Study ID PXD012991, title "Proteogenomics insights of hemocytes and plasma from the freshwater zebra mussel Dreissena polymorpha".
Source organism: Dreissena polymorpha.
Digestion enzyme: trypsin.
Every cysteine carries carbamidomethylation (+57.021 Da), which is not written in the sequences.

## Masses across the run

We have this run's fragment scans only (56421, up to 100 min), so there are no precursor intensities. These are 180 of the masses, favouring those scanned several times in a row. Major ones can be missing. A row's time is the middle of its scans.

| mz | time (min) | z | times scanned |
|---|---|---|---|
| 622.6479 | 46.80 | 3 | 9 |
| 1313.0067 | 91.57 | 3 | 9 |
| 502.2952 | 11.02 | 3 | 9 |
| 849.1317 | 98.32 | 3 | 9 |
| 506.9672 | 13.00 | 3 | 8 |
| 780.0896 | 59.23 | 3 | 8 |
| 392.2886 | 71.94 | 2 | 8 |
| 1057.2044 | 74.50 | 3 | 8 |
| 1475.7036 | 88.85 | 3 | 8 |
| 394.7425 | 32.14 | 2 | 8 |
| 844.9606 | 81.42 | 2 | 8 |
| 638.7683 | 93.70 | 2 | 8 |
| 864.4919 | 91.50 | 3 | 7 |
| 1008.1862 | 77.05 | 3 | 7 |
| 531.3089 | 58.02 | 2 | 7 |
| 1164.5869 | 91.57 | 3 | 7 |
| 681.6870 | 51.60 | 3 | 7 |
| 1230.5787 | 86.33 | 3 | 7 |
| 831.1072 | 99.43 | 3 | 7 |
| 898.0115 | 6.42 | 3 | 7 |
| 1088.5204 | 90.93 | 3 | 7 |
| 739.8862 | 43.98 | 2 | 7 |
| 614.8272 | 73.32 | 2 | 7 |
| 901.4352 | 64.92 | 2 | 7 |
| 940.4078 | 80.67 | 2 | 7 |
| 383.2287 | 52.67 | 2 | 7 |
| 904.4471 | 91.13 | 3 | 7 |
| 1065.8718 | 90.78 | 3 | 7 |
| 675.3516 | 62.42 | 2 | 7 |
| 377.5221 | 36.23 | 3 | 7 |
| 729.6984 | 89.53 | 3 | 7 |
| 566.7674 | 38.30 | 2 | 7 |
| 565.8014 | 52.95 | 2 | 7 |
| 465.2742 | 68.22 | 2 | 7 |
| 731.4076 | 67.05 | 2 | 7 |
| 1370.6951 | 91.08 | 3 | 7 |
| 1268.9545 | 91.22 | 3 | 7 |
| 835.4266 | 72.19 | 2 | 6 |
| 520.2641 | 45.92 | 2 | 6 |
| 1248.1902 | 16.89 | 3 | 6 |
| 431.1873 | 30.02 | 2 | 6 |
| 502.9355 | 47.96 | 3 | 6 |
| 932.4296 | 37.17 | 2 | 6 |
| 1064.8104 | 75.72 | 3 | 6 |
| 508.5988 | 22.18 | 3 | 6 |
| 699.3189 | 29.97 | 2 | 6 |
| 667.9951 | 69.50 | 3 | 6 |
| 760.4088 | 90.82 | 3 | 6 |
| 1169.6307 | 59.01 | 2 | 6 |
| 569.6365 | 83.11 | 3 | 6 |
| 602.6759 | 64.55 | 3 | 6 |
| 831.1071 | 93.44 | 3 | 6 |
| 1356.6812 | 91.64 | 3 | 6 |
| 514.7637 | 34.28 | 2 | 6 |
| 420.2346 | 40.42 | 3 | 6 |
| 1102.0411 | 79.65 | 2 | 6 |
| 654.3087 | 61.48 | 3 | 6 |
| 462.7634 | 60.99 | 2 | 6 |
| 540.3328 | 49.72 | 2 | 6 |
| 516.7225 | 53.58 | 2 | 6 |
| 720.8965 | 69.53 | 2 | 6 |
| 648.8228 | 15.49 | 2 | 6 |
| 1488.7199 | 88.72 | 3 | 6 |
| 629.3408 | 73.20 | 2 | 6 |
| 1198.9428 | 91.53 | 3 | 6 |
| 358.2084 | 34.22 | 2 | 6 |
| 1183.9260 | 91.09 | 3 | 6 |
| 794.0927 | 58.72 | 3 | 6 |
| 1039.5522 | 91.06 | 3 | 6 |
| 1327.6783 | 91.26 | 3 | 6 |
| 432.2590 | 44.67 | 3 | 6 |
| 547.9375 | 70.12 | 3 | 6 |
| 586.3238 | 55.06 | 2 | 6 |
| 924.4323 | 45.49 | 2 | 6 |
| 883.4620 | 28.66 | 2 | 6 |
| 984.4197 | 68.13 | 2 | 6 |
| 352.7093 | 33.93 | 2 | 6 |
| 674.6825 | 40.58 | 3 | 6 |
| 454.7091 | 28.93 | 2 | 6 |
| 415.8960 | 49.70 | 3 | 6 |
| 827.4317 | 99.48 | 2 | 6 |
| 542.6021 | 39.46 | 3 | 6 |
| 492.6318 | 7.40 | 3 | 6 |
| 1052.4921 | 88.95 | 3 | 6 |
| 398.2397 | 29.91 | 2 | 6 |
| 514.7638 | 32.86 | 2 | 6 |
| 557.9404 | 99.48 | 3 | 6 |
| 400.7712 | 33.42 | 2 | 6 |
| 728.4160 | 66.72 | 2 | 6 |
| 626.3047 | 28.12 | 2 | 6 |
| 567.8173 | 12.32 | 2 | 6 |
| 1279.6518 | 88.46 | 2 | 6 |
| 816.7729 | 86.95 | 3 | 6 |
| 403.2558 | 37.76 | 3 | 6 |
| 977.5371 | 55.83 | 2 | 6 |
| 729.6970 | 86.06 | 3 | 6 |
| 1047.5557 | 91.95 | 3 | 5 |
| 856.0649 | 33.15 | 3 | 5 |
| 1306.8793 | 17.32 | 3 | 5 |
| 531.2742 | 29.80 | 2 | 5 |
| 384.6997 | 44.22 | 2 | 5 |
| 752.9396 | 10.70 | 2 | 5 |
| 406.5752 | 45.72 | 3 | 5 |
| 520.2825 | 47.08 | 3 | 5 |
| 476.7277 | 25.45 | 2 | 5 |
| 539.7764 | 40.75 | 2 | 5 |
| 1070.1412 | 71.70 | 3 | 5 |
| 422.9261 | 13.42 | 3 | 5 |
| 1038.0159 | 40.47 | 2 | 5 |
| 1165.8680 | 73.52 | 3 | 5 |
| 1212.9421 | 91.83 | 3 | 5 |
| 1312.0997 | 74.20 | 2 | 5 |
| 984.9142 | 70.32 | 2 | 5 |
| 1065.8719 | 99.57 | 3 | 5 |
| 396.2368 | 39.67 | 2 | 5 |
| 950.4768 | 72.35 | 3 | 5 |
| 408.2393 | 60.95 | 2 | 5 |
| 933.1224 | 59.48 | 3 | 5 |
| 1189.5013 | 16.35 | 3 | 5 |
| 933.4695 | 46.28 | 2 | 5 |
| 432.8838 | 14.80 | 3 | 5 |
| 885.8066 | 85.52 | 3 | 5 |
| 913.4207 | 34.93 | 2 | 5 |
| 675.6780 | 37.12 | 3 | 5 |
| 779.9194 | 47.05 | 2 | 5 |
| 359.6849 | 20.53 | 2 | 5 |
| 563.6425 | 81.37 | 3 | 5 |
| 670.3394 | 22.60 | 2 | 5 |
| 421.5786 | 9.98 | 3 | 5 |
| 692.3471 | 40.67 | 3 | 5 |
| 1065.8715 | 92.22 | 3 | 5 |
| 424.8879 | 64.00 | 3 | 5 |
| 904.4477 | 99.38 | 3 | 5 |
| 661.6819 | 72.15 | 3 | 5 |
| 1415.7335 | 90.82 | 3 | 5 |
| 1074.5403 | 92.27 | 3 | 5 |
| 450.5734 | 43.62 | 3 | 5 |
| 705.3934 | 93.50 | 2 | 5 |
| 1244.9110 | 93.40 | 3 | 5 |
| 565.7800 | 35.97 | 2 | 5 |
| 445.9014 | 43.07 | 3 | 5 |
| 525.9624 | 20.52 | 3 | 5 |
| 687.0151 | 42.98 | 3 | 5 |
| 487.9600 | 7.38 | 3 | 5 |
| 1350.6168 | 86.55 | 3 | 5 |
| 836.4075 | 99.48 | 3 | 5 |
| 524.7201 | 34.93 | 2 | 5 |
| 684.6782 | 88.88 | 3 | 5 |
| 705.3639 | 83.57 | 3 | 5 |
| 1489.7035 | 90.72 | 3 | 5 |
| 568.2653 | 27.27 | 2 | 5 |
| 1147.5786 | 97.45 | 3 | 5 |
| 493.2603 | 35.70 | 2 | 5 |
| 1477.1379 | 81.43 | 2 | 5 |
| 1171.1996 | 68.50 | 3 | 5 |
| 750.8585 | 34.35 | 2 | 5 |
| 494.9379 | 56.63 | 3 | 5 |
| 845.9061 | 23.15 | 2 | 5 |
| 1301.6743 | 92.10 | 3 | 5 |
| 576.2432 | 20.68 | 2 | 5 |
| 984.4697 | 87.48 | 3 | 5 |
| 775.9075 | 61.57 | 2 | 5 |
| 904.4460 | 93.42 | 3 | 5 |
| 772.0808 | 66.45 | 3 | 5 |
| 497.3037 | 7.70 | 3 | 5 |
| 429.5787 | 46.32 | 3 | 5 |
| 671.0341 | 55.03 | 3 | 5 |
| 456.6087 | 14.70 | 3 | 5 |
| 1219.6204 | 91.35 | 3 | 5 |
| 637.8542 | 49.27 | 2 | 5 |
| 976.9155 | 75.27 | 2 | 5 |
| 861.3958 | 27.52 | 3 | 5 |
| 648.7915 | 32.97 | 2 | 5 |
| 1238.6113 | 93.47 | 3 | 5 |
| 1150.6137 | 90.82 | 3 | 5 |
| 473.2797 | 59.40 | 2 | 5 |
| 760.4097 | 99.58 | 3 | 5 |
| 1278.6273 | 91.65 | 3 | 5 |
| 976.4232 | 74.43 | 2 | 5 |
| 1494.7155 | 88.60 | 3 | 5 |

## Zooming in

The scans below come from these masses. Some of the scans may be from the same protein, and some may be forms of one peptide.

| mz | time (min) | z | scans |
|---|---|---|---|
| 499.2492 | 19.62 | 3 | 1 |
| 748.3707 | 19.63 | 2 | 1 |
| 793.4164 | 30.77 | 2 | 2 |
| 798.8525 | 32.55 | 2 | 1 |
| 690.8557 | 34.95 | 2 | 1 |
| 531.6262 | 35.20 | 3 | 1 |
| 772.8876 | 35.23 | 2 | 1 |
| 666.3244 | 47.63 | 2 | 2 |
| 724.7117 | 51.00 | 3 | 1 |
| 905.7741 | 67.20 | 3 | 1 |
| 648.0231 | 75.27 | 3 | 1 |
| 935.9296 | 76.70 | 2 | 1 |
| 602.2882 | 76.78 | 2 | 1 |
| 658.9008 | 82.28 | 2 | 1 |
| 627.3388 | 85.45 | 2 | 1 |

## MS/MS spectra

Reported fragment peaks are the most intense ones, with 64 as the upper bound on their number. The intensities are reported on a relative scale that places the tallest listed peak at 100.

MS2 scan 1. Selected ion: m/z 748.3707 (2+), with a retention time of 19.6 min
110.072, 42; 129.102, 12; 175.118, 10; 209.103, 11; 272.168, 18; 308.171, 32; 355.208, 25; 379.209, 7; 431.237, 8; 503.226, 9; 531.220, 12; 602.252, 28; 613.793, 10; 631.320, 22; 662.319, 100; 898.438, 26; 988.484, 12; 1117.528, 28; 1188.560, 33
Assignment: LGHAENKDEMVPR
Probability: 99%
Source protein: RCC1-like domain-containing protein (DPMN_157672, A0A9D4EIG8)
Peak labels:
  110.072 H immonium
  175.118 y1
  209.103 int. HA
  272.168 y2
  308.171 b3
  379.209 b4
  631.320 y5
  988.484 y8
  1117.528 y9
  1188.560 y10

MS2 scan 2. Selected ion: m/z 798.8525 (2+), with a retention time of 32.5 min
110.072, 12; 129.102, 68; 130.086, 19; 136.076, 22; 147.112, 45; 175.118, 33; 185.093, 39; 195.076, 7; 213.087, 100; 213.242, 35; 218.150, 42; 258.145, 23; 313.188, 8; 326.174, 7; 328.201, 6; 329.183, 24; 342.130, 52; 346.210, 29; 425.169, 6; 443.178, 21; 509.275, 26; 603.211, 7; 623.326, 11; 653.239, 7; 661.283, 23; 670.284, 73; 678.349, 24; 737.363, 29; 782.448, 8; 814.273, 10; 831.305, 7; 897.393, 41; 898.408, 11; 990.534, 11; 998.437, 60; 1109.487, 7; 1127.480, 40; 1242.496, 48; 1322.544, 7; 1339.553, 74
Assignment: SGIPDETCNNYQAK
Probability: 99%
Source protein: cathepsin X (DPMN_097718, A0A9D4LAR8)
Peak labels:
  129.102 y1-H2O
  130.086 y1-NH3
  136.076 Y immonium
  147.112 y1
  185.093 int. PD-CO
  213.087 int. PD
  218.150 y2
  258.145 b3
  326.174 int. IPD
  328.201 y3-H2O
  329.183 y3-NH3
  342.130 int. PDE
  346.210 y3
  443.178 int. PDET
  509.275 y4
  603.211 int. PDETC
  623.326 y5
  661.283 y11-H2O^2
  670.284 y11^2
  737.363 y6
  897.393 y7
  998.437 y8
  1109.487 y9-H2O
  1127.480 y9
  1242.496 y10
  1322.544 y11-NH3
  1339.553 y11

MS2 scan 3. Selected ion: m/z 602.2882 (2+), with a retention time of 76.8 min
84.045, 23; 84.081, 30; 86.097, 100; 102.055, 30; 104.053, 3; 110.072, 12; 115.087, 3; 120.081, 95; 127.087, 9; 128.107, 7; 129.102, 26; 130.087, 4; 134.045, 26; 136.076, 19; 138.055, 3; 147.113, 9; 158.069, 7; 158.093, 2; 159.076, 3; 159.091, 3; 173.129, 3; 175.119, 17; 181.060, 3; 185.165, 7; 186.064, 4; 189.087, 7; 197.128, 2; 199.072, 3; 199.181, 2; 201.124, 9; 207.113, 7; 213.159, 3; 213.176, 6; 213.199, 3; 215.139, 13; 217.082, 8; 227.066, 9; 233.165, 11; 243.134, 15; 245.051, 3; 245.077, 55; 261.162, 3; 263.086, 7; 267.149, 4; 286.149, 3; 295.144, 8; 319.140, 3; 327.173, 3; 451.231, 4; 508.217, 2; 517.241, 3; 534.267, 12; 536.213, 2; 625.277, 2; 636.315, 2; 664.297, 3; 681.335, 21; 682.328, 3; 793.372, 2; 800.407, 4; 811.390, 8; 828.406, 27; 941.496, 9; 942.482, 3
Assignment: KSGNFFFLED
Probability: 99%
Source protein: ATP-binding cassette sub-family E member 1 (DPMN_111831, A0A9D4KFP3)
Peak labels:
  84.045 E-H2O immonium
  84.081 K-NH3 immonium
  86.097 L/I immonium
  102.055 E immonium
  120.081 F immonium
  134.045 y1
  215.139 int. LE-CO
  233.165 int. FL-CO
  243.134 int. LE
  245.077 y2-H2O
  261.162 int. FL
  263.086 y2
  267.149 int. FF-CO
  295.144 int. FF
  319.140 int. GNF
  517.241 b5-NH3
  534.267 b5
  681.335 b6
  800.407 a7
  828.406 b7
  941.496 b8

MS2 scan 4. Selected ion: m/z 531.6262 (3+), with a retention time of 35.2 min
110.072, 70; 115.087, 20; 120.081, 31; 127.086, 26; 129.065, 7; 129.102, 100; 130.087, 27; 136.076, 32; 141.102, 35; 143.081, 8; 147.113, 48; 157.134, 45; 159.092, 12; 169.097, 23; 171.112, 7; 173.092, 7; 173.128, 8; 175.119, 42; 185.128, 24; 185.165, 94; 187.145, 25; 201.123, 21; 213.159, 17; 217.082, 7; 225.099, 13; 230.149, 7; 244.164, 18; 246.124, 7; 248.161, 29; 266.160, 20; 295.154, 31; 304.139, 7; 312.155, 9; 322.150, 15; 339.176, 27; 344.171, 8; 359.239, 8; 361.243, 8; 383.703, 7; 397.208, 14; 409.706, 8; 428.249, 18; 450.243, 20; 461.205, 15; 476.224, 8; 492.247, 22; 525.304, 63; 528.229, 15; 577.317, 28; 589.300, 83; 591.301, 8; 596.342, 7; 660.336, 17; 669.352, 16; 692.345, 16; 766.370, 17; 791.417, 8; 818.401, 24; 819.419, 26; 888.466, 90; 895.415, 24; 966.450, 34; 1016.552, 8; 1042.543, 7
Assignment: VLPSHK(+43.01)PVDSEITK
Probability: 50%
Other candidates: (+43.01)-VLPSHKPVDSEITK - 40%
The fragments leave the site open.
Source protein: Uncharacterized protein (DPMN_170874, A0A9D4DZ90)
Peak labels (best match):
  110.072 H immonium
  129.102 y1-H2O
  130.087 y1-NH3
  147.113 y1
  185.165 a2
  213.159 b2
  230.149 y2-H2O
  248.161 y2
  304.139 int. PSH-H2O
  312.155 int. PVD
  322.150 int. PSH
  361.243 y3
  528.229 int. PVDSE
  577.317 y5
  692.345 y6
  791.417 y7
  888.466 y8
  1016.552 b9
  1042.543 y9-NH3

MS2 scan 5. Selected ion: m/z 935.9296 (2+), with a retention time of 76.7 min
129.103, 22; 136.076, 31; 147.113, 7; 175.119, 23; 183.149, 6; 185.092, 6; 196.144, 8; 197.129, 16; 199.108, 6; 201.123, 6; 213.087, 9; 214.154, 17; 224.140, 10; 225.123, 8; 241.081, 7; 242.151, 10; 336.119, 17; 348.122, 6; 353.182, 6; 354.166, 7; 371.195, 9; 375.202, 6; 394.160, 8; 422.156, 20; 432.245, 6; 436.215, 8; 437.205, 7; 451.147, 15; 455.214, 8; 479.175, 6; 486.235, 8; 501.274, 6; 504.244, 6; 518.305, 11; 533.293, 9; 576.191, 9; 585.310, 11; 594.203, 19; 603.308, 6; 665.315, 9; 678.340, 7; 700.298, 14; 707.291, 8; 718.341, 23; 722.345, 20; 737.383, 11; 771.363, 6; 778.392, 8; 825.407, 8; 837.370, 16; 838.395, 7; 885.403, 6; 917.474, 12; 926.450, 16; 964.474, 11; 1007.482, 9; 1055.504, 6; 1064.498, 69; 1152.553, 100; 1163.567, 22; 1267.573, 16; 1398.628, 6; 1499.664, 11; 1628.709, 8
Assignment: QLETMDPETFCPFVR picked at isotope +1
Probability: 99%
Source protein: BTB domain-containing protein (DPMN_001669, A0A9D4MK78)
Peak labels:
  175.119 y1
  214.154 a2
  224.140 b2-H2O
  225.123 b2-NH3
  242.151 b2
  348.122 int. TMD
  353.182 b3-H2O
  354.166 b3-NH3
  371.195 b3
  455.214 b4-NH3
  501.274 y4-NH3
  518.305 y4
  678.340 y5
  700.298 b6-H2O
  825.407 y6
  926.450 y7
  1055.504 y8
  1152.553 y9
  1267.573 y10
  1398.628 y11
  1499.664 y12
  1628.709 y13

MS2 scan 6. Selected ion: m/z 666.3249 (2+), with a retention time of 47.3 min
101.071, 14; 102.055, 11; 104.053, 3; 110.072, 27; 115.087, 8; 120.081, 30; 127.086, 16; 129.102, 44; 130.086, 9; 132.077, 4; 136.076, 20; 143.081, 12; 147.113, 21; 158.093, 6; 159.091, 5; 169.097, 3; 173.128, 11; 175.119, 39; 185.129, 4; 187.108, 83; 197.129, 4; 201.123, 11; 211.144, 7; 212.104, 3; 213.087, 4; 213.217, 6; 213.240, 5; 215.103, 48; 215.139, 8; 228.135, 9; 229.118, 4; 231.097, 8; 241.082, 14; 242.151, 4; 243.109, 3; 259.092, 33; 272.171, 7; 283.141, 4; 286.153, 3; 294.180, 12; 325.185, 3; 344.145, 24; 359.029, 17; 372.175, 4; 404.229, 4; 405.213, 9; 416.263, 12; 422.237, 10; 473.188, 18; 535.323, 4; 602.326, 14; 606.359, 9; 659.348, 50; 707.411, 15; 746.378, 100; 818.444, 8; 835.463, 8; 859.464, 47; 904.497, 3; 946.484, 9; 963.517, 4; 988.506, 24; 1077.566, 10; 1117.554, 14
Assignment: DVEELSGGELQR
Probability: 99%
Source protein: ATP-binding cassette sub-family E member 1 (DPMN_111831, A0A9D4KFP3)
Peak labels:
  101.071 Q immonium
  102.055 E immonium
  158.093 y1-NH3
  173.128 int. LS-CO
  175.119 y1
  187.108 a2
  201.123 int. LS
  215.103 b2
  229.118 int. VE
  231.097 int. EE-CO
  241.082 int. EE-H2O
  242.151 int. LQ
  259.092 int. EE
  286.153 y2-NH3
  344.145 b3
  372.175 int. EEL
  416.263 y3
  473.188 b4
  602.326 y5
  659.348 y6
  746.378 y7
  859.464 y8
  988.506 y9
  1117.554 y10

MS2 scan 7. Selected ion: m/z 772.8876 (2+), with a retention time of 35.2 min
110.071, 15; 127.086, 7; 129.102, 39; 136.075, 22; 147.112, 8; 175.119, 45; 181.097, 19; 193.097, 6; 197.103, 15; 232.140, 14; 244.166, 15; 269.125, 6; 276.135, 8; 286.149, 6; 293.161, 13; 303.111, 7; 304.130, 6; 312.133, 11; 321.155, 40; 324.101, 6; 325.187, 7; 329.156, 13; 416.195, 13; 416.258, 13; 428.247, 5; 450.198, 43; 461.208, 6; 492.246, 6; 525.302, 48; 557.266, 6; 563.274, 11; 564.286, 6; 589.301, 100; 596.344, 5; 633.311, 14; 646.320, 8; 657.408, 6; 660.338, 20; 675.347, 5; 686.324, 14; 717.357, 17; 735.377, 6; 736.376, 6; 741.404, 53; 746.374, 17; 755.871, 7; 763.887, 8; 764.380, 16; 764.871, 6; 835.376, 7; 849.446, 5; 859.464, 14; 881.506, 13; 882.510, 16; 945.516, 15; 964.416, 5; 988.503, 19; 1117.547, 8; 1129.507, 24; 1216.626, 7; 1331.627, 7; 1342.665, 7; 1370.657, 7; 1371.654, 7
Compared with scan 6, the neutral mass is about 213.13 Da heavier. The peaks in common include that scan's y1, y3, y7, y8, y9 and y10. Shifted by that mass: scan 6's b3 to 557.266 (b5 here).
Assignment: GRDVEELSGGELQR
Probability: 99%
Source protein: ATP-binding cassette sub-family E member 1 (DPMN_111831, A0A9D4KFP3)
Peak labels:
  175.119 y1
  197.103 b2-NH3
  286.149 y2-NH3
  312.133 b3-NH3
  329.156 b3
  416.258 y3
  557.266 b5
  735.377 y13-H2O^2
  746.374 y7
  763.887 prec-H2O^2
  764.380 prec-NH3^2
  859.464 y8
  988.503 y9
  1117.547 y10
  1129.507 b11
  1216.626 y11
  1331.627 y12
  1342.665 a13
  1370.657 b13
  1371.654 b13+i

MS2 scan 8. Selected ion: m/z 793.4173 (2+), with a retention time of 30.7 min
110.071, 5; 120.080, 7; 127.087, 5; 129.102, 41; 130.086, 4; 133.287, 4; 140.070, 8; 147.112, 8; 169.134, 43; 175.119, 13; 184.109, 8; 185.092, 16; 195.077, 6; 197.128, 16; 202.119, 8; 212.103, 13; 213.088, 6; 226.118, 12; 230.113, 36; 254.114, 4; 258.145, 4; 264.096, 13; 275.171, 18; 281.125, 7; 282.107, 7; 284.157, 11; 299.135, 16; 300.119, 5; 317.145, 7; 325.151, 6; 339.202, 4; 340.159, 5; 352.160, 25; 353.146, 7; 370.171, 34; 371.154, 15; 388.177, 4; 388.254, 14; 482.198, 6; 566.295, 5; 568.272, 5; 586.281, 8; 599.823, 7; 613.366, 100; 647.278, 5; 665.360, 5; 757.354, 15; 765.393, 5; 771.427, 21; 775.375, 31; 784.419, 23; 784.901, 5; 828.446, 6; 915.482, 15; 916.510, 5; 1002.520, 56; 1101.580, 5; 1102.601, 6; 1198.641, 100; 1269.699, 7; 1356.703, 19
Assignment: QTSAPVSSSQPQIGAK
Probability: 75%
Peak labels:
  129.102 y1-H2O
  130.086 y1-NH3
  147.112 y1
  169.134 int. PV-CO
  197.128 int. PV
  202.119 a2
  212.103 b2-H2O
  213.088 b2-NH3
  226.118 int. QP
  230.113 b2
  258.145 y3-NH3
  275.171 y3
  284.157 int. PVS
  299.135 b3-H2O
  300.119 b3-NH3
  317.145 b3
  339.202 int. PQI
  370.171 b4-H2O
  371.154 b4-NH3
  388.177 b4
  388.254 y4
  566.295 b6-H2O
  586.281 int. PVSSSQ
  599.823 y12^2
  613.366 y6
  784.901 prec-NH3^2
  828.446 y8
  915.482 y9
  1002.520 y10
  1101.580 y11
  1198.641 y12
  1356.703 y14

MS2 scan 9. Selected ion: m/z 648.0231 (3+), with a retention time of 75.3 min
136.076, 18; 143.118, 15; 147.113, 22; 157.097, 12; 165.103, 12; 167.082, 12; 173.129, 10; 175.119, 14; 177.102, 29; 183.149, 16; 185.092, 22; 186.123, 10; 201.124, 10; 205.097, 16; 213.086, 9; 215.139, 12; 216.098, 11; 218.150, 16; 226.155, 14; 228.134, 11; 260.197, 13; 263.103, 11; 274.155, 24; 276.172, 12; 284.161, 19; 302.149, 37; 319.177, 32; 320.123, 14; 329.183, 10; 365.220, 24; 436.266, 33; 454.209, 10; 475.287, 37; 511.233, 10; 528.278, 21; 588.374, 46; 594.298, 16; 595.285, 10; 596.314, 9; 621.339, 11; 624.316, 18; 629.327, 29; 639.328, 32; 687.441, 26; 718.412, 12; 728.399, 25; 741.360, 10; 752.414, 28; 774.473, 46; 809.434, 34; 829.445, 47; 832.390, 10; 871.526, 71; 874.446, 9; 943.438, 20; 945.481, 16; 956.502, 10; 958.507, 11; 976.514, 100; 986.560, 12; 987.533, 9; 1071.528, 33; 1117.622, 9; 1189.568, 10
Assignment: KPPGAMGIGFDPSVLSQLK
Probability: 99%
Source protein: Uncharacterized protein (DPMN_170874, A0A9D4DZ90)
Peak labels:
  147.113 y1
  226.155 b2
  228.134 int. GIG
  260.197 y2
  284.161 int. PSV
  320.123 int. GFD
  329.183 int. LSQ
  436.266 y8^2
  454.209 int. PPGAM
  475.287 y4
  511.233 int. PPGAMG
  588.374 y5
  639.328 b7
  687.441 y6
  752.414 b8
  774.473 y7
  809.434 b9
  871.526 y8
  956.502 b10
  986.560 y9
  1071.528 b11

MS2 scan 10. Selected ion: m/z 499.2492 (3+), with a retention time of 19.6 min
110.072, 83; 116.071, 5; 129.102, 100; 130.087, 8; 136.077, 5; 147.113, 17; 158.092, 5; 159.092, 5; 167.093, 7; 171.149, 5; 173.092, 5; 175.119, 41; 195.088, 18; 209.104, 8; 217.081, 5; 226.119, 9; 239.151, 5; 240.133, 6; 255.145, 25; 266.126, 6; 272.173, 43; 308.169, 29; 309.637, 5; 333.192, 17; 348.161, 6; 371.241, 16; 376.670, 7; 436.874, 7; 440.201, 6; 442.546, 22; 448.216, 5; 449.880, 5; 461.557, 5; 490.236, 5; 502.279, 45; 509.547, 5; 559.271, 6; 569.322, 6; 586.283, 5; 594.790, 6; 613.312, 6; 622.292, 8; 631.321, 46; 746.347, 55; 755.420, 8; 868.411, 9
Same neutral mass as scan 1, at another charge and at about the same time. Shared peaks include that scan's b3, y1, y2 and y5.
Assignment: LGHAENKDEMVPR
Probability: 99%
Source protein: RCC1-like domain-containing protein (DPMN_157672, A0A9D4EIG8)
Peak labels:
  110.072 H immonium
  158.092 y1-NH3
  167.093 int. GH-CO
  175.119 y1
  195.088 int. GH
  209.104 int. HA
  255.145 y2-NH3
  266.126 int. GHA
  272.173 y2
  308.169 b3
  371.241 y3
  442.546 y11^3
  461.557 y12^3
  490.236 b5-H2O
  502.279 y4
  559.271 y9^2
  586.283 y10-NH3^2
  594.790 y10^2
  613.312 y5-H2O
  622.292 b6
  631.321 y5
  746.347 y6

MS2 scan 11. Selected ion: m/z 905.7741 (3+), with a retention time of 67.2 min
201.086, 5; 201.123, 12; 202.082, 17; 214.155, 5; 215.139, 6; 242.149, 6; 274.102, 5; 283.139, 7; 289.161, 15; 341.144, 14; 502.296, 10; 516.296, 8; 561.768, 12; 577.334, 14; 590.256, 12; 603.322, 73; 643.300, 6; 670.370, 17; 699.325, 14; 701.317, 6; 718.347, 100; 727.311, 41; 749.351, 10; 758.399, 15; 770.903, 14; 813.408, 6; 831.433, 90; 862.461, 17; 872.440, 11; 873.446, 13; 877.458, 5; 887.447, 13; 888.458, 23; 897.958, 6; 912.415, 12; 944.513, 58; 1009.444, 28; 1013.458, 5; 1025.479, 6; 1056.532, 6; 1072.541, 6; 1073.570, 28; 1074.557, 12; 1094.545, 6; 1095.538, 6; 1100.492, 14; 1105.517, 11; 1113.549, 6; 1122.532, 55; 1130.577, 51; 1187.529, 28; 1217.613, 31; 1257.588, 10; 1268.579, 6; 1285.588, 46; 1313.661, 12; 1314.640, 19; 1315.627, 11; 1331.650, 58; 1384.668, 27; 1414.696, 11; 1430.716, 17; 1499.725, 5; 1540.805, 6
Assignment: AEQNFHPANLYVNSGELLDSNINR
Probability: 99%
Source protein: Neutral ceramidase (DPMN_035704, A0A9D4RM88)
Peak labels:
  201.086 b2
  202.082 int. NS
  274.102 int. SGE
  283.139 int. PAN
  289.161 y2
  516.296 y4
  561.768 b10^2
  590.256 b5
  603.322 y5
  643.300 b11^2
  701.317 y6-NH3
  718.347 y6
  727.311 b6
  813.408 y7-H2O
  831.433 y7
  944.513 y8
  1009.444 b9
  1056.532 y9-NH3
  1073.570 y9
  1105.517 b10-NH3
  1113.549 y10-NH3
  1122.532 b10
  1130.577 y10
  1217.613 y11
  1268.579 b11-NH3
  1285.588 b11
  1314.640 y12-NH3
  1331.650 y12
  1384.668 b12
  1430.716 y13

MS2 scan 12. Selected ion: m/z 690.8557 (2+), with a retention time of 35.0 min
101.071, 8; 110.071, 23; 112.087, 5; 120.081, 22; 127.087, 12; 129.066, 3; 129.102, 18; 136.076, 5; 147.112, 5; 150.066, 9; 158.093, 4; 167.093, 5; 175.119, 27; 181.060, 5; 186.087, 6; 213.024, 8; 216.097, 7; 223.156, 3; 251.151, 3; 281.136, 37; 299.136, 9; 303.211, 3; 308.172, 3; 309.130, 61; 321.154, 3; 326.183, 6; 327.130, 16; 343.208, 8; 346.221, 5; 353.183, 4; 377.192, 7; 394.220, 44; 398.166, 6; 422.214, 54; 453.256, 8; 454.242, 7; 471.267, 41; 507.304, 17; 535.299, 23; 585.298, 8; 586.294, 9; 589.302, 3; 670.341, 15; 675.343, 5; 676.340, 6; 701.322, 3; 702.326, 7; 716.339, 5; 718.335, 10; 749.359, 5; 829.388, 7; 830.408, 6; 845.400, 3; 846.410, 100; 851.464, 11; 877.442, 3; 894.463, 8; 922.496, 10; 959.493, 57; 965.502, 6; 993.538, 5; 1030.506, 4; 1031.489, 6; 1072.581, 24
Assignment: GGGHILPYDQPAR
Probability: 99%
Source protein: Carboxypeptidase (DPMN_057838, A0A9D4C0Z6)
Peak labels:
  101.071 Q immonium
  110.071 H immonium
  112.087 R-NH3 immonium
  136.076 Y immonium
  158.093 y1-NH3
  175.119 y1
  223.156 int. HI-CO
  251.151 int. HI
  281.136 a4
  308.172 int. GHI
  309.130 b4
  326.183 y3-NH3
  343.208 y3
  394.220 a5
  422.214 b5
  453.256 y4-H2O
  454.242 y4-NH3
  471.267 y4
  507.304 a6
  535.299 b6
  586.294 y5
  749.359 y6
  829.388 y7-NH3
  846.410 y7
  959.493 y8
  1072.581 y9

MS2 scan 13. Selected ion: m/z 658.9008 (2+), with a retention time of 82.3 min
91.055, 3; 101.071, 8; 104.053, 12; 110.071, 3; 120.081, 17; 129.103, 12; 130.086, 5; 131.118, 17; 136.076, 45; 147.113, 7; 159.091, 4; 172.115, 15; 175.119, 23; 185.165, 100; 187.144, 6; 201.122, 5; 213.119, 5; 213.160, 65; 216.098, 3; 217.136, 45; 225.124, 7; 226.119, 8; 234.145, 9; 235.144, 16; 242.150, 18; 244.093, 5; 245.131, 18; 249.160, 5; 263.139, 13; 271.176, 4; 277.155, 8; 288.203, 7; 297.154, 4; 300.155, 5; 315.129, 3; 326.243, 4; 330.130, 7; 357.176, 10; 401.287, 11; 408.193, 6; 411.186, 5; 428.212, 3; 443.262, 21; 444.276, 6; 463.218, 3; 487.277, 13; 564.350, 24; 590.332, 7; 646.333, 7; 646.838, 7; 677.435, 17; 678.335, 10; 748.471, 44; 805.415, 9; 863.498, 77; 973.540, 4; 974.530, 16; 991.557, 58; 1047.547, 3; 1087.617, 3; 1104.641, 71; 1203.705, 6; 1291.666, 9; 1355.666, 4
Assignment: LVLQDALYLIR
Probability: 99%
Source protein: BTB domain-containing protein (DPMN_001669, A0A9D4MK78)
Peak labels:
  101.071 Q immonium
  136.076 Y immonium
  175.119 y1
  185.165 a2
  213.160 b2
  216.098 int. QD-CO
  242.150 int. LQ
  244.093 int. QD
  249.160 int. LY-CO
  271.176 y2-NH3
  277.155 int. LY
  288.203 y2
  300.155 int. DAL
  315.129 int. QDA
  326.243 b3
  357.176 int. LQD
  401.287 y3
  428.212 int. LQDA
  463.218 int. DALY
  487.277 y8-H2O^2
  564.350 y4
  677.435 y5
  748.471 y6
  863.498 y7
  973.540 y8-H2O
  974.530 y8-NH3
  991.557 y8
  1087.617 y9-NH3
  1104.641 y9
  1203.705 y10
Apparently also in the isolation window: VDDLSMMTYLSQFPQAK, charge 3, m/z 658.65; its peaks: y1 147.113, b3 330.130, y4 443.262, y5 590.332, y7 805.415

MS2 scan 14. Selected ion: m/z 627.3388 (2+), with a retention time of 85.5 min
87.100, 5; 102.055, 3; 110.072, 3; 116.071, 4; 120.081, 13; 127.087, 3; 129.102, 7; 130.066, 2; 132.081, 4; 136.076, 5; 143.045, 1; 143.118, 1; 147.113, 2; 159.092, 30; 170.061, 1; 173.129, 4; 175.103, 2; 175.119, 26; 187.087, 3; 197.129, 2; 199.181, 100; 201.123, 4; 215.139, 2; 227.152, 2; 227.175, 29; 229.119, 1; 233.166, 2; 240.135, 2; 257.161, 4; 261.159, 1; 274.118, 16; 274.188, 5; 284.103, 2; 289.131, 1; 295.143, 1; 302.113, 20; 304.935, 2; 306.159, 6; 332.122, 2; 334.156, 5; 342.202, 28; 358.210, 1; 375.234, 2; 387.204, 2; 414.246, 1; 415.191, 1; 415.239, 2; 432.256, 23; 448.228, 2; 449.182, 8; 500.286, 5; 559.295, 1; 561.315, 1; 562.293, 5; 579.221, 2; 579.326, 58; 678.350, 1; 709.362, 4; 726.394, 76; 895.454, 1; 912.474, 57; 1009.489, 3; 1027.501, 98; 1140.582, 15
Assignment: LLDWFFGTVR
Probability: 99%
Source protein: Uncharacterized protein (DPMN_170874, A0A9D4DZ90)
Peak labels:
  120.081 F immonium
  159.092 W immonium
  173.129 int. TV-CO
  175.119 y1
  199.181 a2
  201.123 int. TV
  227.175 b2
  229.119 int. LD
  257.161 y2-NH3
  274.118 int. DW-CO
  274.188 y2
  295.143 int. FF
  302.113 int. DW
  306.159 int. WF-CO
  334.156 int. WF
  342.202 b3
  358.210 y3-NH3
  375.234 y3
  414.246 y4-H2O
  432.256 y4
  448.228 y7-NH3^2
  449.182 int. DWF
  561.315 y5-H2O
  562.293 y5-NH3
  579.326 y5
  709.362 y6-NH3
  726.394 y6
  895.454 y7-NH3
  912.474 y7
  1009.489 y8-H2O
  1027.501 y8
  1140.582 y9

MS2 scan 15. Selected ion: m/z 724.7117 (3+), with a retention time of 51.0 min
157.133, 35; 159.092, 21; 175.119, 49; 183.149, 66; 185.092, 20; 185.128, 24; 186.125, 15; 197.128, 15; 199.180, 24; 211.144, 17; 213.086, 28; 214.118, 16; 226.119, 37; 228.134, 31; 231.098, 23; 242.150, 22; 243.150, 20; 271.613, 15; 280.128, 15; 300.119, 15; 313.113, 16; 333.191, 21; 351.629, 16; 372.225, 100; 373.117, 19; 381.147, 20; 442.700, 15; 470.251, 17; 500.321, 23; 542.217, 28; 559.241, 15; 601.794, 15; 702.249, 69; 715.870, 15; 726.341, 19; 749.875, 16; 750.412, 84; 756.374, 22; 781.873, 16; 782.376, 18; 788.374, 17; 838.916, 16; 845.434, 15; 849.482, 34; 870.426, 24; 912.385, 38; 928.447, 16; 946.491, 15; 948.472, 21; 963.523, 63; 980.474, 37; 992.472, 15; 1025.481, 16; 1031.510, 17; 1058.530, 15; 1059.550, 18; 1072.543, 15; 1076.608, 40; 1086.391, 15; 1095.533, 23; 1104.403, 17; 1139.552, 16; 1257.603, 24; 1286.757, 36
Assignment: LAPDSGGQCPILNVSYKPQK
Probability: 90%
Source protein: ATP-binding cassette sub-family E member 1 (DPMN_111831, A0A9D4KFP3)
Peak labels:
  157.133 a2
  185.128 b2
  242.150 y4-NH3^2
  300.119 int. PDS
  372.225 y3
  500.321 y4
  542.217 int. PDSGGQ
  726.341 b8
  750.412 y6
  849.482 y7
  946.491 y8-NH3
  963.523 y8
  1076.608 y9
  1286.757 y11

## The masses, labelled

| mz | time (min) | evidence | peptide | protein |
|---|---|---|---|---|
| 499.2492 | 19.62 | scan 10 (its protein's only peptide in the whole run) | LGHAENKDEMVPR | RCC1-like domain-containing protein (A0A9D4EIG8) (rests on one peptide) |
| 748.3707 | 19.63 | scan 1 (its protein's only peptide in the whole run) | LGHAENKDEMVPR | RCC1-like domain-containing protein (A0A9D4EIG8) (rests on one peptide) |
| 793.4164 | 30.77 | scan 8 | QTSAPVSSSQPQIGAK (uncertain) | - |
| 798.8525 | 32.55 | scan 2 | SGIPDETCNNYQAK | cathepsin X (A0A9D4LAR8) |
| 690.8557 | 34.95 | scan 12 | GGGHILPYDQPAR | Carboxypeptidase (A0A9D4C0Z6) |
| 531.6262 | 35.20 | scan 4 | VLPSHK(+43.01)PVDSEITK (site uncertain) | Uncharacterized protein (A0A9D4DZ90) |
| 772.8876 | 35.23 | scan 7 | GRDVEELSGGELQR | ATP-binding cassette sub-family E member 1 (A0A9D4KFP3) |
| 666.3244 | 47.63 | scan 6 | DVEELSGGELQR | ATP-binding cassette sub-family E member 1 (A0A9D4KFP3) |
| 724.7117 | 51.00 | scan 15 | LAPDSGGQCPILNVSYKPQK | ATP-binding cassette sub-family E member 1 (A0A9D4KFP3) |
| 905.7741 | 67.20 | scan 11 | AEQNFHPANLYVNSGELLDSNINR | Neutral ceramidase (A0A9D4RM88) |
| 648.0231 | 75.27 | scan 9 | KPPGAMGIGFDPSVLSQLK | Uncharacterized protein (A0A9D4DZ90) |
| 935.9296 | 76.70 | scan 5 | QLETMDPETFCPFVR picked at isotope +1 | BTB domain-containing protein (A0A9D4MK78) |
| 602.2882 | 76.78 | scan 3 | KSGNFFFLED | ATP-binding cassette sub-family E member 1 (A0A9D4KFP3) |
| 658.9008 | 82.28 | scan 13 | LVLQDALYLIR | BTB domain-containing protein (A0A9D4MK78) |
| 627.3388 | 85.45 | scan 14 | LLDWFFGTVR | Uncharacterized protein (A0A9D4DZ90) |

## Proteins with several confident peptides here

- Scans 3, 6, 7 and 15: 4 peptides of ATP-binding cassette sub-family E member 1 (DPMN_111831, A0A9D4KFP3). These scans cover residues 221-234, 417-436 and 611-620 of its 620 residues.
- Scans 4, 9 and 14: 3 peptides of Uncharacterized protein (DPMN_170874, A0A9D4DZ90). These scans cover residues 5-14, 216-229 and 481-499 of its 814 residues.
- Scans 5 and 13: 2 peptides of BTB domain-containing protein (DPMN_001669, A0A9D4MK78). These scans cover residues 123-137 and 218-228 of its 474 residues.